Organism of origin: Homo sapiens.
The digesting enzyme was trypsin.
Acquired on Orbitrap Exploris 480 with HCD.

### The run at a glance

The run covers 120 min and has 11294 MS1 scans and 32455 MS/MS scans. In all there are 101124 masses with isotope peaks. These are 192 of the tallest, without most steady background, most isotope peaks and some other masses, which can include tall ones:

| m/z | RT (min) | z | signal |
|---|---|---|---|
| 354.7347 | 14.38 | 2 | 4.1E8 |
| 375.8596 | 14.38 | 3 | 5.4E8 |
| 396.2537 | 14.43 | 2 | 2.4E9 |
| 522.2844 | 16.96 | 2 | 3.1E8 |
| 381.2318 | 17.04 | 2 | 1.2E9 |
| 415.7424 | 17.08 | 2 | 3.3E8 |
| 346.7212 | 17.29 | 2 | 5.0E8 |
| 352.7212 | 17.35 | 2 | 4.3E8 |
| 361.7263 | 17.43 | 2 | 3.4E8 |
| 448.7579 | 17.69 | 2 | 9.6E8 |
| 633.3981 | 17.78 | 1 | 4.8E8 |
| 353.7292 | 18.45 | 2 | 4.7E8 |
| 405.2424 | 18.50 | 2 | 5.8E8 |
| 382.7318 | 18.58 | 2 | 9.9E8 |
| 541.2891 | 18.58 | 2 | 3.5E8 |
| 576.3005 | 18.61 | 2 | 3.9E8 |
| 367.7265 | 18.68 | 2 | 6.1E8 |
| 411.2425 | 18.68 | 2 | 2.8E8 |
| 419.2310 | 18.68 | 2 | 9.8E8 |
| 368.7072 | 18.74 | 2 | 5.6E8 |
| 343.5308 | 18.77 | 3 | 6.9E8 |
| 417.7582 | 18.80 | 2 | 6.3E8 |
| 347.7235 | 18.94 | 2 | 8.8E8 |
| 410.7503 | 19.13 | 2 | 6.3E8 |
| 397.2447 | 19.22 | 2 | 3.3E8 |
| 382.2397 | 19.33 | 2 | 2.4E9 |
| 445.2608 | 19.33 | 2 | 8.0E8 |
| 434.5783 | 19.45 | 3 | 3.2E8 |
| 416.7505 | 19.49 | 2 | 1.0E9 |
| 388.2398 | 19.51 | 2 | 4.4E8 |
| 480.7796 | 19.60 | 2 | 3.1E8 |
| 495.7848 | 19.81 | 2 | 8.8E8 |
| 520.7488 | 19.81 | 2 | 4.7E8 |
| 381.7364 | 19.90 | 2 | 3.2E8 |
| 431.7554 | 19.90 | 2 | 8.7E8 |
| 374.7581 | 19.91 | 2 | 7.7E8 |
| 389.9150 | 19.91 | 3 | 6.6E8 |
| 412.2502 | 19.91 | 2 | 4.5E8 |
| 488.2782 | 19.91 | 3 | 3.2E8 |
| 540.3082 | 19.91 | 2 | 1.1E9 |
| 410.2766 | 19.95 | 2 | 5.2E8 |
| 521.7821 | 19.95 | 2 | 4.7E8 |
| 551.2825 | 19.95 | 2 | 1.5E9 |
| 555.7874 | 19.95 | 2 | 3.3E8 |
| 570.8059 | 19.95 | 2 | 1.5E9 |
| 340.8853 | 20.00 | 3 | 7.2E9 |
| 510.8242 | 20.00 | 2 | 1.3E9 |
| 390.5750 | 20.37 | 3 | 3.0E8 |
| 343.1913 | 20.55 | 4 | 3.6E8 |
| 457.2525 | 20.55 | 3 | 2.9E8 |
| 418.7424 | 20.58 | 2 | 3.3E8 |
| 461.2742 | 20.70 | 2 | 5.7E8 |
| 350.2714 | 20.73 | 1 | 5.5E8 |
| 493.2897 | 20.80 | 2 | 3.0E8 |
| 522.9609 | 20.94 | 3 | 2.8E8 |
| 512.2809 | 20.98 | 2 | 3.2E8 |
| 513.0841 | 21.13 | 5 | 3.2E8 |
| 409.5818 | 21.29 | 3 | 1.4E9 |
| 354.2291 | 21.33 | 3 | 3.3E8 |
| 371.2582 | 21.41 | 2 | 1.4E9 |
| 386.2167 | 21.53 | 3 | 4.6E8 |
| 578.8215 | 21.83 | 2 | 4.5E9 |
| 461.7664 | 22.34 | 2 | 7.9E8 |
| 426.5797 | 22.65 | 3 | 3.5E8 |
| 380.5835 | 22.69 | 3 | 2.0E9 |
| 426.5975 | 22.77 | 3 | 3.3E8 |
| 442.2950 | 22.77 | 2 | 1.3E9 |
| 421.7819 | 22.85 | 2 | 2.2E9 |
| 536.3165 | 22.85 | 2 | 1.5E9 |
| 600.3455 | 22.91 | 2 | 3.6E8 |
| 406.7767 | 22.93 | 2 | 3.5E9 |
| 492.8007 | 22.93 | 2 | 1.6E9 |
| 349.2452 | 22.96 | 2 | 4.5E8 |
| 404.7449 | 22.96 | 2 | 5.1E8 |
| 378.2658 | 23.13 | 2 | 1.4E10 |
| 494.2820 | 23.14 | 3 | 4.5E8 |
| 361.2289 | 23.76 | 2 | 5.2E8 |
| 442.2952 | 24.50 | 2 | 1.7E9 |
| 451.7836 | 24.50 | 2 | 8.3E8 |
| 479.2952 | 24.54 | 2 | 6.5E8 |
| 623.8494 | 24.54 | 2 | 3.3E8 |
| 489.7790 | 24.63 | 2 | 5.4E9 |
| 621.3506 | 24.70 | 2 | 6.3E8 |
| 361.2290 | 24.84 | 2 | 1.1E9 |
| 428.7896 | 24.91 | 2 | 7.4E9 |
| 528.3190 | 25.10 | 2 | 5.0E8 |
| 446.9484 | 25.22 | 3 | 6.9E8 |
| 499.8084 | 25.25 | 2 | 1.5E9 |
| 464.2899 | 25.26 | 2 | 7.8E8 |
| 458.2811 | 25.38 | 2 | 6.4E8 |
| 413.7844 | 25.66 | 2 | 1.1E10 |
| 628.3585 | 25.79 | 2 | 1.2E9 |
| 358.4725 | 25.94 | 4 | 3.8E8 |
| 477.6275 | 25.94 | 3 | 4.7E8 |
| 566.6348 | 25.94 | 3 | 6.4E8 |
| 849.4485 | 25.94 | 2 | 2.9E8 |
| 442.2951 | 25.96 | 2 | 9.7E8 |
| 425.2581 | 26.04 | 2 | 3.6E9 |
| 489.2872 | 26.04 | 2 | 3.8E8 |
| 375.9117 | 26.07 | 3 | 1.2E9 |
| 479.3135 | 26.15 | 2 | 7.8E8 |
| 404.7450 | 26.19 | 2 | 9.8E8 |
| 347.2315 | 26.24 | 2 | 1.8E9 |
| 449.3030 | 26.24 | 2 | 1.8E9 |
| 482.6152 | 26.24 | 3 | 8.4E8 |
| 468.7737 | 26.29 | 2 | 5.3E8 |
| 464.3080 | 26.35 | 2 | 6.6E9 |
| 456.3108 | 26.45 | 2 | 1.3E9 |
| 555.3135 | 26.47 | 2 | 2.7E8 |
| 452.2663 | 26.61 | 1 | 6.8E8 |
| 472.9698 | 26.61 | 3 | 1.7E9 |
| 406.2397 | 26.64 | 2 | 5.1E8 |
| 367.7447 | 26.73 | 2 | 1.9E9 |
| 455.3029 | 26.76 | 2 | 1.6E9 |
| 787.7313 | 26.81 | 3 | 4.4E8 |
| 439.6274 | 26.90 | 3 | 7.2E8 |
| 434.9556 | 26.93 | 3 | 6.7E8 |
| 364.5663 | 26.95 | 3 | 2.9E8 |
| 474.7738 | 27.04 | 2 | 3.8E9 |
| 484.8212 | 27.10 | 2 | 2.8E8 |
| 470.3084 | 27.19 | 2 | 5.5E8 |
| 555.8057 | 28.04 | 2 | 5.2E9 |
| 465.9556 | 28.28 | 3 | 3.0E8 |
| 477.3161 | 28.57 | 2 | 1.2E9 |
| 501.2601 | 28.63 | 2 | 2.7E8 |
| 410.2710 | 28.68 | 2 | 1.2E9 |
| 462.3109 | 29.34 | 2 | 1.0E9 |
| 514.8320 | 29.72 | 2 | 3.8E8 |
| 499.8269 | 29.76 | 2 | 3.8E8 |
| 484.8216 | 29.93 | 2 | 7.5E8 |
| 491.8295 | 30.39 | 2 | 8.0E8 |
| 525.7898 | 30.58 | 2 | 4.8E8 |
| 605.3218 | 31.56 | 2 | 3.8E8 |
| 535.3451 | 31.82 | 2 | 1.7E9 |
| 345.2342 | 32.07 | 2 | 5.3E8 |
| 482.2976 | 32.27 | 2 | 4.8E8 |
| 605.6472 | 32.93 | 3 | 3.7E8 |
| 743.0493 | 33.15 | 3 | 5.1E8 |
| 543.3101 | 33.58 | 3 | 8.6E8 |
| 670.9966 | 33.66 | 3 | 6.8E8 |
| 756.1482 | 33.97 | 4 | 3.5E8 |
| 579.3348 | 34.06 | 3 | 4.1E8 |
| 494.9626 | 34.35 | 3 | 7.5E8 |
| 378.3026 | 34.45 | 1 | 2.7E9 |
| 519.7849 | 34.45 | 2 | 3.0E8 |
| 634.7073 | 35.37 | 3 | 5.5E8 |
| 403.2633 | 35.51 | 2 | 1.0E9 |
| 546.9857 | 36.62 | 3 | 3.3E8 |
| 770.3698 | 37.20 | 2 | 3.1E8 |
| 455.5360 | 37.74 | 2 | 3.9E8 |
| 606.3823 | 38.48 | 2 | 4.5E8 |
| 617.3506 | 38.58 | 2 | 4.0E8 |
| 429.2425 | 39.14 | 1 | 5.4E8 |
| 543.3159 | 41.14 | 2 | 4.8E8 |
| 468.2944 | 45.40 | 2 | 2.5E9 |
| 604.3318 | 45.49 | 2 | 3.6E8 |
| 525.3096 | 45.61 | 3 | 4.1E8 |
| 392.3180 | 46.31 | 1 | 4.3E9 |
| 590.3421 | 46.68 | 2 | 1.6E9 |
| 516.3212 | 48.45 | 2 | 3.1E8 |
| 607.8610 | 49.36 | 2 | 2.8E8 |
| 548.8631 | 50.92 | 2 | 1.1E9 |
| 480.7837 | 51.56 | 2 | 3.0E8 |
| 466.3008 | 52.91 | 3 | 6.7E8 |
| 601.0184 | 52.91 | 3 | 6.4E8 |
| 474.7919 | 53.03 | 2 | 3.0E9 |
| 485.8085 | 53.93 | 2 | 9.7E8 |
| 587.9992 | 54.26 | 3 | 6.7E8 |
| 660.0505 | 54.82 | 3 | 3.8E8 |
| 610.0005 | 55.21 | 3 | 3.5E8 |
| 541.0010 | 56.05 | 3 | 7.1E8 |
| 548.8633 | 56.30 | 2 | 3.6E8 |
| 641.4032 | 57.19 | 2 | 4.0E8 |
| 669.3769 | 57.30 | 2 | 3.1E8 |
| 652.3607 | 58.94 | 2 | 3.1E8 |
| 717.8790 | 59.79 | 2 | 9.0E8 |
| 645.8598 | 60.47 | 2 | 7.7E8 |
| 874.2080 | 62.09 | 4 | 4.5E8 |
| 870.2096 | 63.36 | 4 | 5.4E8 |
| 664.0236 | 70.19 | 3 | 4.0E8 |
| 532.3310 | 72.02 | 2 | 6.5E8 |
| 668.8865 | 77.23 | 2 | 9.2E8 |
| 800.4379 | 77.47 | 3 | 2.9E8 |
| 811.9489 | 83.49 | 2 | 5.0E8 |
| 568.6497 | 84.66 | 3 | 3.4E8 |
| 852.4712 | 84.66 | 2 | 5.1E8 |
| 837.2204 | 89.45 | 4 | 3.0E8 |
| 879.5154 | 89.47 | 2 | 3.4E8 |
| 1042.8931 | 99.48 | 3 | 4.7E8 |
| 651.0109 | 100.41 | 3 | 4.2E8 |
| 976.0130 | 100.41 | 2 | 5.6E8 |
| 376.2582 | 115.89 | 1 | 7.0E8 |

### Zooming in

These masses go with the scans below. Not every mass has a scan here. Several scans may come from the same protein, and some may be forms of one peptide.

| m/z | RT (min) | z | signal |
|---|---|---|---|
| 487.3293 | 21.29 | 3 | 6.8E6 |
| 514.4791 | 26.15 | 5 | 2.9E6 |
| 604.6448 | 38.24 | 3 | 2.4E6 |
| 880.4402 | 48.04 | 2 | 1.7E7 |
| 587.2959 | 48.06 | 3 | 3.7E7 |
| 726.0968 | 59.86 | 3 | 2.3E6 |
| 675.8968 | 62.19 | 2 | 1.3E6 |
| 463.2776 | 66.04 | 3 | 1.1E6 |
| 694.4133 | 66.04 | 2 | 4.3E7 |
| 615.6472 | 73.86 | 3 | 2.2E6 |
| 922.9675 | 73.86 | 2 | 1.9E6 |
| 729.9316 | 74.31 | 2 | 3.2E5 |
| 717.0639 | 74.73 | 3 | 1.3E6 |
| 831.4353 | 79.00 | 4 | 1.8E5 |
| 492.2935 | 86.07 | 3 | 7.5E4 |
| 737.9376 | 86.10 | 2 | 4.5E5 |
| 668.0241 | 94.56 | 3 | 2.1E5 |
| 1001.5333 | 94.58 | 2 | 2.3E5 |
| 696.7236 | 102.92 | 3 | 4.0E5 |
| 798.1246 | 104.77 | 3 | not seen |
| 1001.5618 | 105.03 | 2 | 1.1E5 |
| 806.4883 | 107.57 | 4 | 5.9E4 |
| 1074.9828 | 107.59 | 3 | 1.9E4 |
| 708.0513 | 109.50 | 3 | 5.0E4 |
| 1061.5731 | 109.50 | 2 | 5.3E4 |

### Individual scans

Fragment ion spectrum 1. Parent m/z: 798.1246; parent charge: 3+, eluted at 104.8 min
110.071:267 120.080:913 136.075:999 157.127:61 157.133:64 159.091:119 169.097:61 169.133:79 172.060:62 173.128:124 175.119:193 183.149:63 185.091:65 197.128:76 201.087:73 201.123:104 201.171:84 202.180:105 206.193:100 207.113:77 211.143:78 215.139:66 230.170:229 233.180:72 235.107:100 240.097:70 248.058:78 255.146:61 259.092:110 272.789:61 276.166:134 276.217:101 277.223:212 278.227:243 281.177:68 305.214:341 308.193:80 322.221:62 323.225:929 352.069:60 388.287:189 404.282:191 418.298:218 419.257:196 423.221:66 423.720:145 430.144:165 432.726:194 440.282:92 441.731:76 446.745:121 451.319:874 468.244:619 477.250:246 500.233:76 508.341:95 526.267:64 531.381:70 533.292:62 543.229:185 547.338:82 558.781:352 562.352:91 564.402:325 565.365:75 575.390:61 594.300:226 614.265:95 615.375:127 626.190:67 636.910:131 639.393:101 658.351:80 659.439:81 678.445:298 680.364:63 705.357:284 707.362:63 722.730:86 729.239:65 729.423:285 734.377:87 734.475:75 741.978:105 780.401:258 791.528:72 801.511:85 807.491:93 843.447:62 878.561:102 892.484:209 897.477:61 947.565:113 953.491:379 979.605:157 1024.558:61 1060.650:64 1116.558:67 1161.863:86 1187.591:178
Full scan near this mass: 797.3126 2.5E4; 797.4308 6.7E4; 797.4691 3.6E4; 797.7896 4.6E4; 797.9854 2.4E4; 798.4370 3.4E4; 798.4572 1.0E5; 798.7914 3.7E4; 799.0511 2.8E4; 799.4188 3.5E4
Proposed sequence: [TMTpro]-M[Oxidation]VETTAYALLTSLNLK[TMTpro] (0.99)
Source protein: Complement C5 (C5, P01031)
Labelled peaks:
| m/z | ion |
|---|---|
| 136.075 | Imm-Y |
| 451.319 | y1 |
| 953.491 | b6 |
| 305.214 | tag ion |
| 564.402 | y2 |
| 678.445 | y3 |
| 1187.591 | b8 |
| 979.605 | y6 |
| 878.561 | y5 |
| 791.528 | y4 |
| 1116.558 | b7 |
| 680.364 | b3 |

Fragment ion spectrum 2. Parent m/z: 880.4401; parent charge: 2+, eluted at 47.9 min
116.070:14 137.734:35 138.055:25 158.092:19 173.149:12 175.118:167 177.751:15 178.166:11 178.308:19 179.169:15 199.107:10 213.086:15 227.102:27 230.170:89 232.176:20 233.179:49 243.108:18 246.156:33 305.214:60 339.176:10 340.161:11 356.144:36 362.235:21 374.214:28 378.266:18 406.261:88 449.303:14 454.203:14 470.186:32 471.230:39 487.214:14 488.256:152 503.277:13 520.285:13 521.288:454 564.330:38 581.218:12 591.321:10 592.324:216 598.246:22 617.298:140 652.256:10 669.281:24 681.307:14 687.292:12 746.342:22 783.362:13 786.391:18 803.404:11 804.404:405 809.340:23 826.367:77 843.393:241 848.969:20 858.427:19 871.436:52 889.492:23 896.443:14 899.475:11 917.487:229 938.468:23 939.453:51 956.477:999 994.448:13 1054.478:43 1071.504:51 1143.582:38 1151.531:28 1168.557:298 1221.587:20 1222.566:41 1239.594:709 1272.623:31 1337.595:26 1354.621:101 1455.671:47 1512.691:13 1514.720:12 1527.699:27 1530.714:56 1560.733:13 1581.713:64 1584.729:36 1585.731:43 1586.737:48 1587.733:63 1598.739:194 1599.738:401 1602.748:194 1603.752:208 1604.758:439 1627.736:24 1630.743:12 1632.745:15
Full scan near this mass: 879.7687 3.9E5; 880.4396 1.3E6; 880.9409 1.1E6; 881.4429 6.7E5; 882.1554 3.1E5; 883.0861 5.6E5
Proposed sequence: [TMTpro]-TDAPDLPEENQAR (0.99)
Source protein: Complement C5 (C5, P01031)
Labelled peaks:
| m/z | ion |
|---|---|
| 956.477 | y8 |
| 1239.594 | y11 |
| 521.288 | b2 |
| 804.404 | b5 |
| 1168.557 | y10 |
| 843.393 | y7 |
| 917.487 | b6 |
| 592.324 | b3 |
| 175.118 | y1 |
| 488.256 | y4 |
| 617.298 | y5 |
| 1354.621 | y12 |
| 406.261 | b1 |
| 826.367 | y7-NH3 |
| 305.214 | tag ion |
| 871.436 | precursor-H2O++ |
| 939.453 | y8-NH3 |
| 1071.504 | y9 |
| 1054.478 | y9-NH3 |
| 1222.566 | y11-NH3 |
| 471.230 | y4-NH3 |
| 564.330 | a3 |
| 1143.582 | b8 |
| 356.144 | PEE internal |
| 246.156 | y2 |
| 470.186 | PEEN internal |
| 1272.623 | b9 |
| 374.214 | y3 |
| 1151.531 | y10-NH3 |
| 227.102 | PE internal |
| 1337.595 | y12-NH3 |
| 669.281 | PEENQA internal |
| 889.492 | a6 |
| 938.468 | y8-H2O |
| 598.246 | PEENQ internal |
| 746.342 | y6 |
| 1221.587 | y11-H2O |
| 158.092 | y1-NH3 |
| 378.266 | a1 |
| 243.108 | NQ internal |
| 786.391 | b5-H2O |
| 213.086 | PD internal |
| 681.307 | PDLPEE internal |
| 503.277 | b2-H2O |
| 1514.720 | b11 |
| 899.475 | b6-H2O |
| 199.107 | PE-CO internal |

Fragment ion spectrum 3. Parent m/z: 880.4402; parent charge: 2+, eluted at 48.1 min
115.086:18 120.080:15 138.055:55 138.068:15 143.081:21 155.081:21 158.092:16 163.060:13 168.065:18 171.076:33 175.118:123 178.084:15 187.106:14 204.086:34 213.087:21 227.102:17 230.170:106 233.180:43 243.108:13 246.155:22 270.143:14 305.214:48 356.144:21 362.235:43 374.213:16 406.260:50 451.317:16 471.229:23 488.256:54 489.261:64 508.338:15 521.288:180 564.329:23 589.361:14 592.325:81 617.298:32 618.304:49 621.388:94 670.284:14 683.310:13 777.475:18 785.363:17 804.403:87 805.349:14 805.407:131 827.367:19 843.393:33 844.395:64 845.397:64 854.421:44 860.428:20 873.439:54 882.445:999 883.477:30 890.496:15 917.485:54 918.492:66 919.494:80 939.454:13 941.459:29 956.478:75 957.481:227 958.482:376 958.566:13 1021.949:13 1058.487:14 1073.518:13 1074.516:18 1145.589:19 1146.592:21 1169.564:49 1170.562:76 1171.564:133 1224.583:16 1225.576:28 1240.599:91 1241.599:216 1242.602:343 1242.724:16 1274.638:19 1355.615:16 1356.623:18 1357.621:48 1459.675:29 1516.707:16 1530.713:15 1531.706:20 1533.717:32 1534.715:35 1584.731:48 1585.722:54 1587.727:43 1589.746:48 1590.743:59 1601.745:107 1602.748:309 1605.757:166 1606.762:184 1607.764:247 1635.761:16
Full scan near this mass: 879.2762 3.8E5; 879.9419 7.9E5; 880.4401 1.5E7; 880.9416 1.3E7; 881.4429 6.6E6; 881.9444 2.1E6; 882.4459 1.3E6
The same precursor as scan 2 and at about the same time. Shared peaks include that scan's b6, y1, y2, y3, y4, y5, y7 and y8.
Proposed sequence: [TMTpro]-TDAPDLPEENQAR (0.90)
Source protein: Complement C5 (C5, P01031)
Labelled peaks:
| m/z | ion |
|---|---|
| 521.288 | b2 |
| 175.118 | y1 |
| 804.403 | b5 |
| 592.325 | b3 |
| 956.478 | y8 |
| 488.256 | y4 |
| 917.485 | b6 |
| 406.260 | b1 |
| 305.214 | tag ion |
| 843.393 | y7 |
| 617.298 | y5 |
| 564.329 | a3 |
| 471.229 | y4-NH3 |
| 246.155 | y2 |
| 374.213 | y3 |
| 158.092 | y1-NH3 |
| 939.454 | y8-NH3 |

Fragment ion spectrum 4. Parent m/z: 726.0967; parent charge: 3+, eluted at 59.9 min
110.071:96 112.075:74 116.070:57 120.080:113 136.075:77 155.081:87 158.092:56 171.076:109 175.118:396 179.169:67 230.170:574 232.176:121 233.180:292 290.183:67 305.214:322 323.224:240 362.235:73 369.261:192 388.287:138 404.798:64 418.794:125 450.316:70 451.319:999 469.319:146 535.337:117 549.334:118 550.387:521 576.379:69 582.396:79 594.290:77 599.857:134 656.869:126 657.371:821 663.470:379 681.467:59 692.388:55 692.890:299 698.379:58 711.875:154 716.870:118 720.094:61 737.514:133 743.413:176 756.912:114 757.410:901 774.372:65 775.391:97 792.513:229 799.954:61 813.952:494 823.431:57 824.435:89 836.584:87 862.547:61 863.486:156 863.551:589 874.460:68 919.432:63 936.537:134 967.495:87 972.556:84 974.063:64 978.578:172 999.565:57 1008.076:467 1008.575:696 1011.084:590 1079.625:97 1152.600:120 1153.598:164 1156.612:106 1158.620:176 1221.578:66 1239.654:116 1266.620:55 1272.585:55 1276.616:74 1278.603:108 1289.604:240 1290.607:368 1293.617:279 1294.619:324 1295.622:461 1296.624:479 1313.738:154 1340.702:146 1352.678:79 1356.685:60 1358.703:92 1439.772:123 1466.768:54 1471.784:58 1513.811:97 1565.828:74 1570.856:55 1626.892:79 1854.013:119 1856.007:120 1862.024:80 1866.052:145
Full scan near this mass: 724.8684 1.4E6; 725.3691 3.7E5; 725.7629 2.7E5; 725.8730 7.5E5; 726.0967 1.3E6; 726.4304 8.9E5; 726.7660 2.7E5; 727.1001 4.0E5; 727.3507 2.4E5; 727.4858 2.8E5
Proposed sequence: [TMTpro]-K[TMTpro]VTC[Carbamidomethyl]TN[Deamidated]AELVK[TMTpro] (0.99)
Source protein: Complement C5 (C5, P01031)
Labelled peaks:
| m/z | ion |
|---|---|
| 451.319 | y1 |
| 757.410 | b8++ |
| 657.371 | b6++ |
| 863.551 | y5 |
| 550.387 | y2 |
| 813.952 | b9++ |
| 663.470 | y3 |
| 305.214 | tag ion |
| 692.890 | b7++ |
| 792.513 | y4 |
| 369.261 | b1++ |
| 978.578 | y6 |
| 863.486 | b10++ |
| 711.875 | y10-NH3++ |
| 1313.738 | b6 |
| 469.319 | b3++ |
| 1340.702 | y9 |
| 599.857 | b5++ |
| 737.514 | b1 |
| 418.794 | b2++ |
| 1439.772 | y10 |
| 549.334 | b4++ |
| 1239.654 | y8 |
| 1513.811 | b8 |
| 1079.625 | y7 |
| 836.584 | b2 |
| 1626.892 | b9 |
| 720.094 | precursor-H2O+++ |

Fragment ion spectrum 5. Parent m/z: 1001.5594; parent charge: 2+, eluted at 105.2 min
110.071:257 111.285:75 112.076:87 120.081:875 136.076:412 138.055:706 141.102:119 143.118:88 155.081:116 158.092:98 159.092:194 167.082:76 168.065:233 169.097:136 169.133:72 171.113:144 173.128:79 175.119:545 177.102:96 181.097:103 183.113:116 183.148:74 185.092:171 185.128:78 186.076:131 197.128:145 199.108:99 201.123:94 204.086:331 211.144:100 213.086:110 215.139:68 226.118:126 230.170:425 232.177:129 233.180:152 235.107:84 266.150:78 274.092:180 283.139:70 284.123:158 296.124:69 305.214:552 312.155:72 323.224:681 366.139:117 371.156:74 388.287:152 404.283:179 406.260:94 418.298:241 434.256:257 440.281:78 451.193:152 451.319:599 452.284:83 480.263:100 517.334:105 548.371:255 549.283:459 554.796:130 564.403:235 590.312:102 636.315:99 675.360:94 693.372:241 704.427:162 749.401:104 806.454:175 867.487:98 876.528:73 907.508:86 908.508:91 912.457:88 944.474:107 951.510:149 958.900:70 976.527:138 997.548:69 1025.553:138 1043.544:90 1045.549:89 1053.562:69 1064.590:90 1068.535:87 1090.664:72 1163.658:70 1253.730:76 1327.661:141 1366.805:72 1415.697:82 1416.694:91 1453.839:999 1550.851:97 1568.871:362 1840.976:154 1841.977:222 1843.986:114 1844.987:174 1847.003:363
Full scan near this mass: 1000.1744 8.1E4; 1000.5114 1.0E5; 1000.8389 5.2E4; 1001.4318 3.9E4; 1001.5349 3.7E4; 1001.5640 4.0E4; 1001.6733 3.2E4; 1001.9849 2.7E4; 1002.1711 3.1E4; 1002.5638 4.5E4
Proposed sequence: [TMTpro]-EN[Deamidated]SLYLTAFTVIGIR (0.99)
Source protein: Complement C5 (C5, P01031)
Labelled peaks:
| m/z | ion |
|---|---|
| 1453.839 | y13 |
| 120.081 | Imm-F |
| 305.214 | tag ion |
| 175.119 | y1 |
| 549.283 | b2 |
| 136.076 | Imm-Y |
| 1568.871 | y14 |
| 434.256 | b1 |
| 1327.661 | b9-NH3 |
| 1025.553 | b6 |
| 749.401 | b4 |
| 636.315 | b3 |
| 158.092 | y1-NH3 |
| 1550.851 | y14-H2O |
| 406.260 | a1 |
| 912.457 | b5 |
| 1253.730 | y11 |
| 876.528 | y8 |
| 1090.664 | y10 |
| 1366.805 | y12 |
| 997.548 | a6 |

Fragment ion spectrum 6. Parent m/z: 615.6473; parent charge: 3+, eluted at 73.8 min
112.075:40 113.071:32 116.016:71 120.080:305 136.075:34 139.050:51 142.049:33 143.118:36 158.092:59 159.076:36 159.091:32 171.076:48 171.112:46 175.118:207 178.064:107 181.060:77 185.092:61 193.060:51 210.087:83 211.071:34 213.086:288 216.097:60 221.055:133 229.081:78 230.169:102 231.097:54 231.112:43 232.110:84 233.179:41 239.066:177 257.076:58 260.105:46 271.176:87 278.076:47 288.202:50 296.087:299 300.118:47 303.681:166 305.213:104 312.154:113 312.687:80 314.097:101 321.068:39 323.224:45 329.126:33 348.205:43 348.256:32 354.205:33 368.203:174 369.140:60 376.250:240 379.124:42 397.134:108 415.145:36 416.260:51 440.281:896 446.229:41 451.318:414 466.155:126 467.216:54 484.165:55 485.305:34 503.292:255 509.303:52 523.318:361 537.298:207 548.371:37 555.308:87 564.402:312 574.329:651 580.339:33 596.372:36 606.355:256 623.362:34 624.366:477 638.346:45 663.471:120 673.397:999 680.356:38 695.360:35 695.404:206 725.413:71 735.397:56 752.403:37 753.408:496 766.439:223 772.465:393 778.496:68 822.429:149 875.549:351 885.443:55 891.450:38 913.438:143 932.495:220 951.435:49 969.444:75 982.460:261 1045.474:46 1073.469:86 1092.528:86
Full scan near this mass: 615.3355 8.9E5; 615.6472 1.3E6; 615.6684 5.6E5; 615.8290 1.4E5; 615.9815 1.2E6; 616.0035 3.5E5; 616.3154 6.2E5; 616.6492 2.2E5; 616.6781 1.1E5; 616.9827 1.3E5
Proposed sequence: [TMTpro]-AFTEC[Carbamidomethyl]C[Carbamidomethyl]VVASQLR (0.99)
Source protein: Complement C5 (C5, P01031)
Labelled peaks:
| m/z | ion |
|---|---|
| 673.397 | y6 |
| 574.329 | y5 |
| 753.408 | b4 |
| 624.366 | b3 |
| 772.465 | y7 |
| 523.318 | b2 |
| 120.080 | Imm-F |
| 213.086 | TE-H2O internal |
| 606.355 | b3-H2O |
| 503.292 | y4 |
| 376.250 | b1 |
| 932.495 | y8 |
| 175.118 | y1 |
| 913.438 | b5 |
| 305.213 | tag ion |
| 271.176 | y2-NH3 |
| 1092.528 | y9 |
| 1073.469 | b6 |
| 232.110 | C[Carbamidomethyl]V-CO internal |
| 725.413 | a4 |
| 216.097 | SQ internal |
| 158.092 | y1-NH3 |
| 735.397 | b4-H2O |
| 885.443 | a5 |
| 231.097 | TE internal |
| 416.260 | y3 |
| 288.202 | y2 |
| 171.112 | VA internal |
| 1045.474 | a6 |
| 260.105 | C[Carbamidomethyl]V internal |
| 321.068 | C[Carbamidomethyl]C[Carbamidomethyl] internal |
| 596.372 | a3 |
| 159.076 | AS internal |
| 143.118 | VA-CO internal |
| 348.256 | a1 |

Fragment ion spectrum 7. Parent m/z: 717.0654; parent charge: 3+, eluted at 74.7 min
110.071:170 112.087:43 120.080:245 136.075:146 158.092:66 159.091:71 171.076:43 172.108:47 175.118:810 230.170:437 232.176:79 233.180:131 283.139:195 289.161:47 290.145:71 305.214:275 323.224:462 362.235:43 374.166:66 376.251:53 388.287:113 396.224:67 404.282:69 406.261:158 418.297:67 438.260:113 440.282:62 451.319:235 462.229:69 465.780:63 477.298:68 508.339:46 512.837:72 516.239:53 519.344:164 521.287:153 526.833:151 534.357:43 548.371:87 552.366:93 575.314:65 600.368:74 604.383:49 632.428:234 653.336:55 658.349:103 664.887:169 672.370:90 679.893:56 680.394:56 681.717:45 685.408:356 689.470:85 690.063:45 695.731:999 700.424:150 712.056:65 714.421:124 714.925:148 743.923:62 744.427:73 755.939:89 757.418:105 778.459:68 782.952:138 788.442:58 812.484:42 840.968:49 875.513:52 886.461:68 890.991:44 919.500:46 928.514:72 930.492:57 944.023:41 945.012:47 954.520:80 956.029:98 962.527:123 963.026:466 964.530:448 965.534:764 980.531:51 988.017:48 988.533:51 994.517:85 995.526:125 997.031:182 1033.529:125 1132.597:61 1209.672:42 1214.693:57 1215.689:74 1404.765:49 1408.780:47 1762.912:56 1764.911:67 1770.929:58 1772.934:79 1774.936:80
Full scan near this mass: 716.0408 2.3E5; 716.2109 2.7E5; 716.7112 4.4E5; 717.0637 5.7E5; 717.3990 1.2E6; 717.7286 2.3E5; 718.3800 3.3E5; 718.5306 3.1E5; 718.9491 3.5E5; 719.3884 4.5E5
Proposed sequence: [TMTpro]-TDK[TMTpro]VFEVM[Oxidation]LATDR (0.98)
Source protein: Protein-L-isoaspartate(D-aspartate) O-methyltransferase (PCMT1, P22061)
Labelled peaks:
| m/z | ion |
|---|---|
| 695.731 | precursor-CH4SO+++ |
| 175.118 | y1 |
| 305.214 | tag ion |
| 120.080 | Imm-F |
| 664.887 | b6++ |
| 406.261 | b1 |
| 521.287 | b2 |
| 526.833 | b4++ |
| 714.925 | b7++ M+1 |
| 1033.529 | y9-CH4SO |
| 714.421 | b7++ |
| 757.418 | y7-CH4SO |
| 658.349 | y6-CH4SO |
| 600.368 | b5++ |
| 290.145 | y2 |
| 462.229 | y4 |
| 886.461 | y8-CH4SO |
| 477.298 | b3++ |
| 158.092 | y1-NH3 |
| 374.166 | y3-NH3 |
| 575.314 | y5 |
| 1132.597 | y10-CH4SO |
| 112.087 | Imm-R-NH3 |

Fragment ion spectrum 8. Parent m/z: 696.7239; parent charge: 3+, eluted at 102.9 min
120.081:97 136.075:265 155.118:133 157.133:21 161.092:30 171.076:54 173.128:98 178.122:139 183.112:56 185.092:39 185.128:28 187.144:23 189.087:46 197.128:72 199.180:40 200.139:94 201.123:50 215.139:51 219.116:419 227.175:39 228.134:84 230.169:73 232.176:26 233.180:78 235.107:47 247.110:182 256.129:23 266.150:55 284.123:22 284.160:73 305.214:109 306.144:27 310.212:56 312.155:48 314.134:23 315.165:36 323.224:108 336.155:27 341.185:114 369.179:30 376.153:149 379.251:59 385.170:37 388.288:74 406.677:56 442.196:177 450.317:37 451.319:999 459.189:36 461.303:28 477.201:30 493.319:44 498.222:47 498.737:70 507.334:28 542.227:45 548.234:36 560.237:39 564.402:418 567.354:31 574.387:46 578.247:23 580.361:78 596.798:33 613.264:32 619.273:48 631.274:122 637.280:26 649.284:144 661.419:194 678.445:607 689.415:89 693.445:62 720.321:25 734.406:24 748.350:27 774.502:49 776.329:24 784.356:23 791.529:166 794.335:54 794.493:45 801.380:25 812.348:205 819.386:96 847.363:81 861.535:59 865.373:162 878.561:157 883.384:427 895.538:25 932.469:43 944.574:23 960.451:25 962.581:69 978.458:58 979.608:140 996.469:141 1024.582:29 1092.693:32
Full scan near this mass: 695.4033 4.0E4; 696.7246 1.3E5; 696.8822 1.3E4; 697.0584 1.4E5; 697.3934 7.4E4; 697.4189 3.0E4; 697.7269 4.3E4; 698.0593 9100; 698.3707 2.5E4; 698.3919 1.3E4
Compared with scan 1, this peptide measures about 304.20 Da lighter. The peaks in common include that scan's y1, y2, y3, y4, y5 and y6. Shifted by that mass: scan 1's b3 to 376.153, b6 to 649.284, b7 to 812.348, b8 to 883.384.
Proposed sequence: M[Oxidation]VETTAYALLTSLNLK[TMTpro] (0.99)
Source protein: Complement C5 (C5, P01031)
Labelled peaks:
| m/z | ion |
|---|---|
| 451.319 | y1 |
| 678.445 | y3 |
| 883.384 | b8 |
| 219.116 | a2 |
| 564.402 | y2 |
| 136.075 | Imm-Y |
| 812.348 | b7 |
| 661.419 | y3-NH3 |
| 247.110 | b2 |
| 791.529 | y4 |
| 865.373 | b8-H2O |
| 878.561 | y5 |
| 376.153 | b3 |
| 649.284 | b6 |
| 996.469 | b9 |
| 979.608 | y6 |
| 631.274 | b6-H2O |
| 305.214 | tag ion |
| 173.128 | SL-CO internal |
| 819.386 | b8-CH4SO |
| 200.139 | LN-CO internal |
| 228.134 | LN internal |
| 197.128 | LT-H2O internal |
| 962.581 | y6-NH3 |
| 861.535 | y5-NH3 |
| 978.458 | b9-H2O |
| 183.112 | b2-CH4SO |
| 171.076 | TS-H2O internal |
| 794.335 | b7-H2O |
| 215.139 | LT internal |
| 201.123 | SL internal |
| 774.502 | y4-NH3 |
| 312.155 | b3-CH4SO |
| 235.107 | AY internal |
| 189.087 | TS internal |
| 932.469 | b9-CH4SO |
| 199.180 | LL-CO internal |
| 227.175 | LL internal |
| 560.237 | b5-H2O |
| 459.189 | b4-H2O |
| 315.165 | SLN internal |
| 1092.693 | y7 |
| 477.201 | b4 |
| 161.092 | TS-CO internal |
| 185.128 | AL internal |
| 306.144 | AYA internal |
| 336.155 | TAY internal |
| 748.350 | b7-CH4SO |
| 187.144 | LT-CO internal |
| 578.247 | b5 |
| 784.356 | a7 |
| 157.133 | AL-CO internal |

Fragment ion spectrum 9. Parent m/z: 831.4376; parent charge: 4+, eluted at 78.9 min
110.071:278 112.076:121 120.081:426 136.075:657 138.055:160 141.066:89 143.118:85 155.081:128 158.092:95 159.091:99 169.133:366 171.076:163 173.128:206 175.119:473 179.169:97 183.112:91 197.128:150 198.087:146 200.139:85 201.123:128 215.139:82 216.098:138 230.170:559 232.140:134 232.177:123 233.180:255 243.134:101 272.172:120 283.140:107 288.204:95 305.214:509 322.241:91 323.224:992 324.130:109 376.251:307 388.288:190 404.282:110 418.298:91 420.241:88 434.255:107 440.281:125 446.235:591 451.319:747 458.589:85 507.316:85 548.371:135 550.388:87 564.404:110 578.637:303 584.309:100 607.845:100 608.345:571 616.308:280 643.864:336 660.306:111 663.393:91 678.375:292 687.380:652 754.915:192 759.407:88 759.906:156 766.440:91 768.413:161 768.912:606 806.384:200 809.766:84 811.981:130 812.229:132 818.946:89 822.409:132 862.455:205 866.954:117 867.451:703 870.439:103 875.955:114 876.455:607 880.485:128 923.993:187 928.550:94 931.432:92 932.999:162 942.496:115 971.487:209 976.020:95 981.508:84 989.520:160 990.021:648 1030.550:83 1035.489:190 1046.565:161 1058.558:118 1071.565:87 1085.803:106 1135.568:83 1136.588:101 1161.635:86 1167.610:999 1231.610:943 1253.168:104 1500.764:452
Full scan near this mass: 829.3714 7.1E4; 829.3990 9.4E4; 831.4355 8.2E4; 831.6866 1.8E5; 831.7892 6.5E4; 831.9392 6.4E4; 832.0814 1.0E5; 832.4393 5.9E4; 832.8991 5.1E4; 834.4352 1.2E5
Proposed sequence: [TMTpro]-EK[TMTpro]FSDASYQSINIPVTQNM[Oxidation]VPSSR (0.99)
Source protein: Complement C5 (C5, P01031)
Labelled peaks:
| m/z | ion |
|---|---|
| 1167.610 | y11-CH4SO |
| 1231.610 | y11 |
| 867.451 | b10-H2O++ |
| 136.075 | Imm-Y |
| 687.380 | b7++ |
| 990.021 | b12++ |
| 876.455 | b10++ |
| 768.912 | b8++ |
| 446.235 | y4 |
| 608.345 | b5++ |
| 305.214 | tag ion |
| 175.119 | y1 |
| 120.081 | Imm-F |
| 169.133 | PV-CO internal |
| 643.864 | b6++ |
| 678.375 | b7-H2O++ |
| 616.308 | y11++ |
| 971.487 | y9-CH4SO |
| 173.128 | SI-CO internal |
| 806.384 | y7 |
| 1035.489 | y9 |
| 923.993 | b11-H2O++ |
| 932.999 | b11++ |
| 1046.565 | b13++ |
| 759.906 | b8-H2O++ |
| 197.128 | PV internal |
| 198.087 | QS-H2O internal |
| 216.098 | QS internal |
| 201.123 | SI internal |
| 434.255 | b1 |
| 870.439 | y8-CH4SO |
| 584.309 | y11-CH4SO++ |
| 158.092 | y1-NH3 |
| 183.112 | SI-H2O internal |
| 507.316 | b3++ |
| 981.508 | b12-NH3++ |

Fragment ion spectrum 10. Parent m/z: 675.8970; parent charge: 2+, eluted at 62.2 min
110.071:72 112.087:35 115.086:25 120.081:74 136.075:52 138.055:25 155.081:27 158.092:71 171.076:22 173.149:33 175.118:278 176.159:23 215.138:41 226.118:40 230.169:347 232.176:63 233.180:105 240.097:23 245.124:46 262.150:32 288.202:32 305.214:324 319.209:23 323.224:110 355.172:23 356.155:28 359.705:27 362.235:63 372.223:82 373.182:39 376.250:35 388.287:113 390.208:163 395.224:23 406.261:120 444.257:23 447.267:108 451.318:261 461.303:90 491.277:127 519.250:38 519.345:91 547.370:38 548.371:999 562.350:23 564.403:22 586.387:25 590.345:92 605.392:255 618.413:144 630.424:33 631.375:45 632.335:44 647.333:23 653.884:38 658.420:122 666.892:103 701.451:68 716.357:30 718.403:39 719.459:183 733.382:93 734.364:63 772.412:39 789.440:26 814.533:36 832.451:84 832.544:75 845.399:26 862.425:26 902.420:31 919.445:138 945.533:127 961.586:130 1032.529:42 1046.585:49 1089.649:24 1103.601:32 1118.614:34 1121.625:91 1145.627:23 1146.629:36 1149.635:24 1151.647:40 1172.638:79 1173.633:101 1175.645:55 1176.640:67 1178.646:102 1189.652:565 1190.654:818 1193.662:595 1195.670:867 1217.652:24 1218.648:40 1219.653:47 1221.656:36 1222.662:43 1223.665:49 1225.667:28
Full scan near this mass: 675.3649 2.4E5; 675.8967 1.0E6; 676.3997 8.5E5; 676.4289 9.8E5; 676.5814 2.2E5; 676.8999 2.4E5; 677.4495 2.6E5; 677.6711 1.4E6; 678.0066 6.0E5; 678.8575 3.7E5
Proposed sequence: [TMTpro]-TLVTLEQSR (0.99)
Source protein: Unconventional myosin-Ig (MYO1G, B0I1T2)
Labelled peaks:
| m/z | ion |
|---|---|
| 305.214 | tag ion |
| 175.118 | y1 |
| 719.459 | b4 |
| 390.208 | y3 |
| 618.413 | b3 |
| 961.586 | b6 |
| 945.533 | y8 |
| 406.261 | b1 |
| 666.892 | precursor-H2O++ |
| 733.382 | y6 |
| 519.345 | b2 |
| 832.451 | y7 |
| 832.544 | b5 |
| 158.092 | y1-NH3 |
| 701.451 | b4-H2O |
| 245.124 | y2-NH3 |
| 632.335 | y5 |
| 373.182 | y3-NH3 |
| 519.250 | y4 |
| 814.533 | b5-H2O |
| 112.087 | Imm-R-NH3 |
| 262.150 | y2 |
| 716.357 | y6-NH3 |
| 1089.649 | b7 |

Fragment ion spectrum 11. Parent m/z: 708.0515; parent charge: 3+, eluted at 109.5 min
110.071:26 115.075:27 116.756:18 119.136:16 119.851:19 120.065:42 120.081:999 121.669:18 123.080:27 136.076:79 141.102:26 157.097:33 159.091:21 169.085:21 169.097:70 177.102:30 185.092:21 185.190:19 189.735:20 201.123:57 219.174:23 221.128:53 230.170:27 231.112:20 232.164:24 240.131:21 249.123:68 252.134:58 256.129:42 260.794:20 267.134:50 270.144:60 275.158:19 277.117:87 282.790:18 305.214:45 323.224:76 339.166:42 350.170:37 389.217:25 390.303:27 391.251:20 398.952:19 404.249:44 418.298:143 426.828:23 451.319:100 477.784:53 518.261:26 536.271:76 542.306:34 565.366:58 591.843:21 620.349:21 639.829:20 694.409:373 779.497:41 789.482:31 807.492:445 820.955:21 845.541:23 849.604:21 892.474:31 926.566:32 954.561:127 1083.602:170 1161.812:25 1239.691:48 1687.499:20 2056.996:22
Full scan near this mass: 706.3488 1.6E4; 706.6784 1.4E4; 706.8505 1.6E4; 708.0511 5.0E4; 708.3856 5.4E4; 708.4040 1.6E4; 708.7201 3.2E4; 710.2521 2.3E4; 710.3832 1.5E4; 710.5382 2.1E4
Proposed sequence: [TMTpro]-IFELFEVGFLSPATFT (0.99)
Source protein: Complement C5 (C5, P01031)
Labelled peaks:
| m/z | ion |
|---|---|
| 120.081 | Imm-F |
| 807.492 | b4 |
| 694.409 | b3 |
| 1083.602 | b6 |
| 418.298 | b1 |
| 954.561 | b5 |
| 277.117 | FE internal |
| 536.271 | y5 |
| 169.097 | PA internal |
| 249.123 | y2-H2O |
| 270.144 | PAT internal |
| 252.134 | PAT-H2O internal |
| 565.366 | b2 |
| 201.123 | LS internal |
| 267.134 | y2 |
| 1239.691 | b8 |
| 305.214 | tag ion |
| 120.065 | y1 |
| 256.129 | SPA internal |
| 779.497 | a4 |
| 350.170 | y3-H2O |
| 157.097 | VG internal |
| 926.566 | a5 |
| 789.482 | b4-H2O |
| 390.303 | a1 |
| 518.261 | y5-H2O |
| 141.102 | PA-CO internal |
| 185.092 | SP internal |

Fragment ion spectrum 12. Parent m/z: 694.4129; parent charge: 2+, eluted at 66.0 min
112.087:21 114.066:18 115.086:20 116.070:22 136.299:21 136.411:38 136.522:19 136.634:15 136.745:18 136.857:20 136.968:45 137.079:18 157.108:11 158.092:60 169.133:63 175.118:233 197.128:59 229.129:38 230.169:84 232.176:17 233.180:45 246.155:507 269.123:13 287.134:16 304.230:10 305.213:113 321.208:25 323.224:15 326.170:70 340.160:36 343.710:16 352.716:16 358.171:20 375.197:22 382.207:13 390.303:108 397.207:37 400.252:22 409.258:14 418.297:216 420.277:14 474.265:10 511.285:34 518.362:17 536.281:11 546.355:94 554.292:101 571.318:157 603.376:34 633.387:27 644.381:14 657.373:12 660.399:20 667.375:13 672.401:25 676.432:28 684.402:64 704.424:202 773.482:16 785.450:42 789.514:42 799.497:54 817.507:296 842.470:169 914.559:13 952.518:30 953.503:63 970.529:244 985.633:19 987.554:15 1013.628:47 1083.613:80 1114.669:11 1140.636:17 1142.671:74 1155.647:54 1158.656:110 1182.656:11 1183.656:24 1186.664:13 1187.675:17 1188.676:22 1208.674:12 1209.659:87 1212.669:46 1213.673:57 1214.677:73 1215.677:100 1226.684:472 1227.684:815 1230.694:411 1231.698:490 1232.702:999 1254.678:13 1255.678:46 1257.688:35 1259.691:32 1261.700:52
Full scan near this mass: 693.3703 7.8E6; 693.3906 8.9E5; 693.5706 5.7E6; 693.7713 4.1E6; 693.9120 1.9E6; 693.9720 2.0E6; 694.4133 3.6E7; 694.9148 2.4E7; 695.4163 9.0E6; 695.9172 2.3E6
Proposed sequence: [TMTpro]-LQGTLPVEAR (0.99)
Source protein: Complement C5 (C5, P01031)
Labelled peaks:
| m/z | ion |
|---|---|
| 246.155 | y2 |
| 817.507 | b5 |
| 970.529 | y9 |
| 175.118 | y1 |
| 418.297 | b1 |
| 704.424 | b4 |
| 842.470 | y8 |
| 571.318 | y5 |
| 305.213 | tag ion |
| 390.303 | a1 |
| 554.292 | y5-NH3 |
| 546.355 | b2 |
| 1142.671 | b8 |
| 326.170 | PVE internal |
| 684.402 | y6 |
| 953.503 | y9-NH3 |
| 158.092 | y1-NH3 |
| 799.497 | b5-H2O |
| 1013.628 | b7 |
| 789.514 | a5 |
| 785.450 | y7 |
| 229.129 | y2-NH3 |
| 397.207 | PVEA internal |
| 603.376 | b3 |
| 952.518 | y9-H2O |
| 676.432 | a4 |
| 375.197 | y3 |
| 112.087 | Imm-R-NH3 |
| 358.171 | y3-NH3 |
| 985.633 | a7 |
| 518.362 | a2 |
| 287.134 | QGT internal |
| 269.123 | QGT-H2O internal |
| 667.375 | y6-NH3 |
| 914.559 | b6 |
| 157.108 | y1-H2O |
| 1114.669 | a8 |
| 474.265 | y4 |

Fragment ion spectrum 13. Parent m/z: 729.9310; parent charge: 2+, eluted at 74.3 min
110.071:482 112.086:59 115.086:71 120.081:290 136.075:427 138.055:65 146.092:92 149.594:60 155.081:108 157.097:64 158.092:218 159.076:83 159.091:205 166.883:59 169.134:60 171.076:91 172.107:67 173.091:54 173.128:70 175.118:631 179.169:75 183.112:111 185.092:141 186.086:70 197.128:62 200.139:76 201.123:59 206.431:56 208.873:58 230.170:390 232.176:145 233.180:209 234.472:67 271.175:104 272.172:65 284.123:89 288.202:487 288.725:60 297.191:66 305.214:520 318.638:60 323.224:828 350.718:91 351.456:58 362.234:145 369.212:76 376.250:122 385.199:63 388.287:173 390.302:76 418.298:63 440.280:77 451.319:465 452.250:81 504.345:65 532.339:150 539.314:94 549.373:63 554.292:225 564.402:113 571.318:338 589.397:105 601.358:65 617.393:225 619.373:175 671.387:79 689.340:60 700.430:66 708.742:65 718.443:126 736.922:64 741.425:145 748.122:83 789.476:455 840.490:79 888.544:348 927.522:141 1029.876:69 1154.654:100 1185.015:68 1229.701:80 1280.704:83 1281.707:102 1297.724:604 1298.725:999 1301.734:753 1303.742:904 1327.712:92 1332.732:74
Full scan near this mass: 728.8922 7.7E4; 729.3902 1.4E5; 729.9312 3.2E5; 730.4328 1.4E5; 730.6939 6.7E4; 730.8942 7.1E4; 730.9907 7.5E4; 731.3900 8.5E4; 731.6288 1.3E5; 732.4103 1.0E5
Proposed sequence: [TMTpro]-GGLSVAVPGEIR (0.99)
Source protein: Glutathione hydrolase 1 proenzyme (GGT1, P19440) (or a close relative)
Labelled peaks:
| m/z | ion |
|---|---|
| 175.118 | y1 |
| 305.214 | tag ion |
| 288.202 | y2 |
| 789.476 | b6 |
| 888.544 | b7 |
| 571.318 | y5 |
| 554.292 | y5-NH3 |
| 158.092 | y1-NH3 |
| 619.373 | b4 |
| 532.339 | b3 |
| 741.425 | y7 |
| 362.234 | b1 |
| 927.522 | y9 |
| 718.443 | b5 |
| 271.175 | y2-NH3 |
| 284.123 | PGE internal |
| 840.490 | y8 |
| 700.430 | b5-H2O |
| 601.358 | b4-H2O |
| 504.345 | a3 |
| 112.086 | Imm-R-NH3 |

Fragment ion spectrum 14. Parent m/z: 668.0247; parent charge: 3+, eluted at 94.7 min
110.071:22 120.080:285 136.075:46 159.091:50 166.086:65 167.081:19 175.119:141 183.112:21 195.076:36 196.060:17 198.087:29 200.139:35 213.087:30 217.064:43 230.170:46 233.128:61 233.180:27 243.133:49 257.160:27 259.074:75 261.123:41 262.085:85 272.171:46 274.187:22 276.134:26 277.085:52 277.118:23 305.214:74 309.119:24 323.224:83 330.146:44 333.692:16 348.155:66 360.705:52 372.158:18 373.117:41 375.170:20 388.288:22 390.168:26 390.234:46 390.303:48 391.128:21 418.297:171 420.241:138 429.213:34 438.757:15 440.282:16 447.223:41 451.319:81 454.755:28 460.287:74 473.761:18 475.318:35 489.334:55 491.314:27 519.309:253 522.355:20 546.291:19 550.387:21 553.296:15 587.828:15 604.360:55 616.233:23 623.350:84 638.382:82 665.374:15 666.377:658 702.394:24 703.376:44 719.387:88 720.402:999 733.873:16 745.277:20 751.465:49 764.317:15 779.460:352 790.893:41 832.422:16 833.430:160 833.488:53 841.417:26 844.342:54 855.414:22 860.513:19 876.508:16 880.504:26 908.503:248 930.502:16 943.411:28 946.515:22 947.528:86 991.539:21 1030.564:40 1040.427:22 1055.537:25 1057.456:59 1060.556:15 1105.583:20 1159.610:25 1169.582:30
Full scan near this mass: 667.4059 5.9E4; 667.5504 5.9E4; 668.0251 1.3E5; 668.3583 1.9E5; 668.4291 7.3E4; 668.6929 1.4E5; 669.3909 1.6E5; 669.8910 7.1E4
Proposed sequence: [TMTpro]-DVFLEM[Oxidation]NIPYSVVR (0.99)
Source protein: Complement C5 (C5, P01031)
Labelled peaks:
| m/z | ion |
|---|---|
| 720.402 | y6 |
| 666.377 | b3 |
| 779.460 | b4 |
| 120.080 | Imm-F |
| 519.309 | b2 |
| 908.503 | b5 |
| 175.119 | y1 |
| 420.241 | b1 |
| 947.528 | y8 |
| 262.085 | M[Oxidation]N internal |
| 623.350 | y5 |
| 638.382 | a3 |
| 259.074 | EM[Oxidation]-H2O internal |
| 460.287 | y4 |
| 305.214 | tag ion |
| 348.155 | PYS internal |
| 233.128 | PY-CO internal |
| 833.488 | y7 |
| 277.085 | EM[Oxidation] internal |
| 360.705 | y6++ |
| 751.465 | a4 |
| 243.133 | LE internal |
| 136.075 | Imm-Y |
| 703.376 | y6-NH3 |
| 330.146 | PYS-H2O internal |
| 373.117 | EM[Oxidation]N-H2O internal |
| 447.223 | PYSV internal |
| 261.123 | PY internal |
| 1030.564 | y9-CH4SO |
| 1169.582 | b7 |
| 257.160 | y2-NH3 |
| 491.314 | a2 |
| 880.504 | a5 |
| 390.168 | LEM[Oxidation] internal |
| 1055.537 | b6 |
| 1159.610 | y10-CH4SO |
| 702.394 | y6-H2O |
| 274.187 | y2 |
| 391.128 | EM[Oxidation]N internal |
| 991.539 | b6-CH4SO |
| 375.170 | M[Oxidation]NI internal |
| 1105.583 | b7-CH4SO |
| 546.291 | PYSVV internal |
| 372.158 | LEM[Oxidation]-H2O internal |
| 733.873 | y12-NH3++ |
| 930.502 | y8-NH3 |

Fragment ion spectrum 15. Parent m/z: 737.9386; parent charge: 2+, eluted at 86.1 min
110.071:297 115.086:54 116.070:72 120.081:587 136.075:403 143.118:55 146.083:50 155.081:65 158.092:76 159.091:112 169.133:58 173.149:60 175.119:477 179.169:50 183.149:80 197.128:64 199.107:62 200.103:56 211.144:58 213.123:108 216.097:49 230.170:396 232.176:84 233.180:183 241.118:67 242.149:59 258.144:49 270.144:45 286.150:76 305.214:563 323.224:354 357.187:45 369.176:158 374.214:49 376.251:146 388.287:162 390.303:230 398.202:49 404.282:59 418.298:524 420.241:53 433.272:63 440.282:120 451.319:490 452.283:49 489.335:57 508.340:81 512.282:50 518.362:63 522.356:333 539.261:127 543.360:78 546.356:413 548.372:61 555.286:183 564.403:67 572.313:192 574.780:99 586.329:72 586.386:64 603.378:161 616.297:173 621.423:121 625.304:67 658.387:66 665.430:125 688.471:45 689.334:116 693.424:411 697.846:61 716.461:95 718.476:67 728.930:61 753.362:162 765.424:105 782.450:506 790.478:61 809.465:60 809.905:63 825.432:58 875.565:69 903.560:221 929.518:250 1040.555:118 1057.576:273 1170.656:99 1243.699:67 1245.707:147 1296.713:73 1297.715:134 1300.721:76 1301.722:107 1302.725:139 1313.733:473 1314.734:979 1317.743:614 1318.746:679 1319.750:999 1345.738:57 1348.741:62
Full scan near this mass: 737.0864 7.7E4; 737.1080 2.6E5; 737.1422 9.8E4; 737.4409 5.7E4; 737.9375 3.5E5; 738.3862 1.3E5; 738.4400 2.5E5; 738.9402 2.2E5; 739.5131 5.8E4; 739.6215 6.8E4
Proposed sequence: [TMTpro]-LQFPLPTAQR (0.99)
Source protein: Galactokinase (GALK1, P51570)
Labelled peaks:
| m/z | ion |
|---|---|
| 120.081 | Imm-F |
| 305.214 | tag ion |
| 418.298 | b1 |
| 782.450 | y7 |
| 175.119 | y1 |
| 546.356 | b2 |
| 693.424 | b3 |
| 1057.576 | y9 |
| 929.518 | y8 |
| 390.303 | a1 |
| 903.560 | b5 |
| 572.313 | y5 |
| 555.286 | y5-NH3 |
| 665.430 | a3 |
| 1040.555 | y9-NH3 |
| 765.424 | y7-NH3 |
| 158.092 | y1-NH3 |
| 286.150 | y2-NH3 |
| 875.565 | a5 |
| 518.362 | a2 |
| 728.930 | precursor-H2O++ |
| 790.478 | b4 |
| 374.214 | y3 |
| 398.202 | PTAQ internal |
| 357.187 | y3-NH3 |
| 270.144 | PTA internal |

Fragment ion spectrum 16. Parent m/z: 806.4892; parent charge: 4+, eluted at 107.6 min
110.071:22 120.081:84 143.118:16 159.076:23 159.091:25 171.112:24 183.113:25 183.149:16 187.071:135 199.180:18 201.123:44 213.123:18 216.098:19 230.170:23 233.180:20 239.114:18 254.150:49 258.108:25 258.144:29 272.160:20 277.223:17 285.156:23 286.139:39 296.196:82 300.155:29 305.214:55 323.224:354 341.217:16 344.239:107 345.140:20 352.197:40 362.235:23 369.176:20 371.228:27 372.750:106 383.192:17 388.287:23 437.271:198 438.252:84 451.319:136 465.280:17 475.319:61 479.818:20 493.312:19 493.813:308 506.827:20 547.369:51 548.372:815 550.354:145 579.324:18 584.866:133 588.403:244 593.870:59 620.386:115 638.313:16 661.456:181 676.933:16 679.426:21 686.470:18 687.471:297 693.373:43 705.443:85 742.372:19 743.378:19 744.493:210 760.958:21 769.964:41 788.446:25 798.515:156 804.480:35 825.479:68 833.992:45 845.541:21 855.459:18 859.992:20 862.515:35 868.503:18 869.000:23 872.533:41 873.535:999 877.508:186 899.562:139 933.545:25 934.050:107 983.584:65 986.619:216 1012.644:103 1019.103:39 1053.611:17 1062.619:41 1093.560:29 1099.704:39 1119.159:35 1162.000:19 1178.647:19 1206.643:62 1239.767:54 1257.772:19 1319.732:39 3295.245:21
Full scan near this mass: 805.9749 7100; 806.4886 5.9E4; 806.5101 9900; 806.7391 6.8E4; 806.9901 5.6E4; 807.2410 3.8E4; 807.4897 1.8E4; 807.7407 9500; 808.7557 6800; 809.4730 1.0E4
Proposed sequence: [TMTpro]-GLLVGEILSAVLSQEGINILTHLPK[TMTpro] (0.99)
Source protein: Complement C5 (C5, P01031)
Labelled peaks:
| m/z | ion |
|---|---|
| 873.535 | b6 |
| 548.372 | y2 |
| 687.471 | b4 |
| 588.403 | b3 |
| 986.619 | b7 |
| 744.493 | b5 |
| 877.508 | y13++ |
| 661.456 | y3 |
| 798.515 | y4 |
| 899.562 | y5 |
| 451.319 | y1 |
| 187.071 | GE internal |
| 620.386 | y8++ |
| 934.050 | y14++ |
| 1012.644 | y6 |
| 705.443 | y10++ |
| 825.479 | y12-NH3++ |
| 983.584 | y15++ |
| 475.319 | b2 |
| 305.214 | tag ion |
| 1239.767 | y8 |
| 254.150 | LSA-H2O internal |
| 833.992 | y12++ |
| 201.123 | LS internal |
| 769.964 | y11++ |
| 1062.619 | y17++ |
| 352.197 | LTH internal |
| 1019.103 | y16++ |
| 286.139 | VGE internal |
| 1099.704 | b8 |
| 1119.159 | y18++ |
| 258.144 | SAV internal |
| 300.155 | GEI internal |
| 371.228 | LSAV internal |
| 183.113 | LS-H2O internal |
| 258.108 | QE internal |
| 171.112 | AV internal |
| 285.156 | GIN internal |
| 159.076 | SA internal |
| 869.000 | y13-NH3++ |
| 362.235 | b1 |
| 110.071 | Imm-H |
| 760.958 | y11-H2O++ |
| 845.541 | a6 |
| 272.160 | LSA internal |
| 506.827 | y6++ |
| 345.140 | SQE internal |
| 216.098 | SQ internal |
| 1257.772 | b10 |
| 868.503 | y13-H2O++ |
| 239.114 | TH internal |
| 465.280 | ILTH internal |
| 1053.611 | y17-H2O++ |
| 341.217 | INI internal |
| 143.118 | AV-CO internal |
| 676.933 | y9++ |

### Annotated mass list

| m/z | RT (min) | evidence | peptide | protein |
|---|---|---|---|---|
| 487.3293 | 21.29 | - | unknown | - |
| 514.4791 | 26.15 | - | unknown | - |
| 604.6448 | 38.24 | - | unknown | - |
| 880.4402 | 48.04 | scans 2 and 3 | [TMTpro]-TDAPDLPEENQAR | C5 |
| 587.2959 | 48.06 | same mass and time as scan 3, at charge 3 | [TMTpro]-TDAPDLPEENQAR | C5 |
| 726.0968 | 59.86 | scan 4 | [TMTpro]-K[TMTpro]VTC[Carbamidomethyl]TN[Deamidated]AELVK[TMTpro] | C5 |
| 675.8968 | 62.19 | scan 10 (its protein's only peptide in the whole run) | [TMTpro]-TLVTLEQSR | MYO1G (rests on one peptide) |
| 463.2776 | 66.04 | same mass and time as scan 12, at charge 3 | [TMTpro]-LQGTLPVEAR | C5 |
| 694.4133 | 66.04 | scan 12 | [TMTpro]-LQGTLPVEAR | C5 |
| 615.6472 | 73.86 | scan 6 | [TMTpro]-AFTEC[Carbamidomethyl]C[Carbamidomethyl]VVASQLR | C5 |
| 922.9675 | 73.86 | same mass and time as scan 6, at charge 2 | [TMTpro]-AFTEC[Carbamidomethyl]C[Carbamidomethyl]VVASQLR | C5 |
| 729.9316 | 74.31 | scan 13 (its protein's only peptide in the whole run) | [TMTpro]-GGLSVAVPGEIR | GGT1 (or a close relative) (rests on one peptide) |
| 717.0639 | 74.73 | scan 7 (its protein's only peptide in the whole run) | [TMTpro]-TDK[TMTpro]VFEVM[Oxidation]LATDR | PCMT1 (rests on one peptide) |
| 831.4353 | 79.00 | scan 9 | [TMTpro]-EK[TMTpro]FSDASYQSINIPVTQNM[Oxidation]VPSSR | C5 |
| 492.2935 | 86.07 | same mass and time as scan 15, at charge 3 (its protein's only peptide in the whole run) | [TMTpro]-LQFPLPTAQR | GALK1 (rests on one peptide) |
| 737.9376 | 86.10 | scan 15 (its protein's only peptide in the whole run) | [TMTpro]-LQFPLPTAQR | GALK1 (rests on one peptide) |
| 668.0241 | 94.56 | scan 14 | [TMTpro]-DVFLEM[Oxidation]NIPYSVVR | C5 |
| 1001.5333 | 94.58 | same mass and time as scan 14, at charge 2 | [TMTpro]-DVFLEM[Oxidation]NIPYSVVR | C5 |
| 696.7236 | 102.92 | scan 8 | M[Oxidation]VETTAYALLTSLNLK[TMTpro] | C5 |
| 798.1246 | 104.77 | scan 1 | [TMTpro]-M[Oxidation]VETTAYALLTSLNLK[TMTpro] | C5 |
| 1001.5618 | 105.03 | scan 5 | [TMTpro]-EN[Deamidated]SLYLTAFTVIGIR | C5 |
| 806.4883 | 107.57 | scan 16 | [TMTpro]-GLLVGEILSAVLSQEGINILTHLPK[TMTpro] | C5 |
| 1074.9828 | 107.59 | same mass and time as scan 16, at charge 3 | [TMTpro]-GLLVGEILSAVLSQEGINILTHLPK[TMTpro] | C5 |
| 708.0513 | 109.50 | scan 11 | [TMTpro]-IFELFEVGFLSPATFT | C5 |
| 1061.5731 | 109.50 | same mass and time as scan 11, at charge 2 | [TMTpro]-IFELFEVGFLSPATFT | C5 |

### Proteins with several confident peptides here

- Scans 1, 2, 3, 4, 5, 6, 8, 9, 11, 12, 14 and 16: 10 peptides of Complement C5 (C5, P01031). These scans cover residues 437-449, 516-539, 727-739, 822-835, 981-1005, 1129-1153, 1247-1262, 1479-1494 and 1603-1613 of its 1676 residues.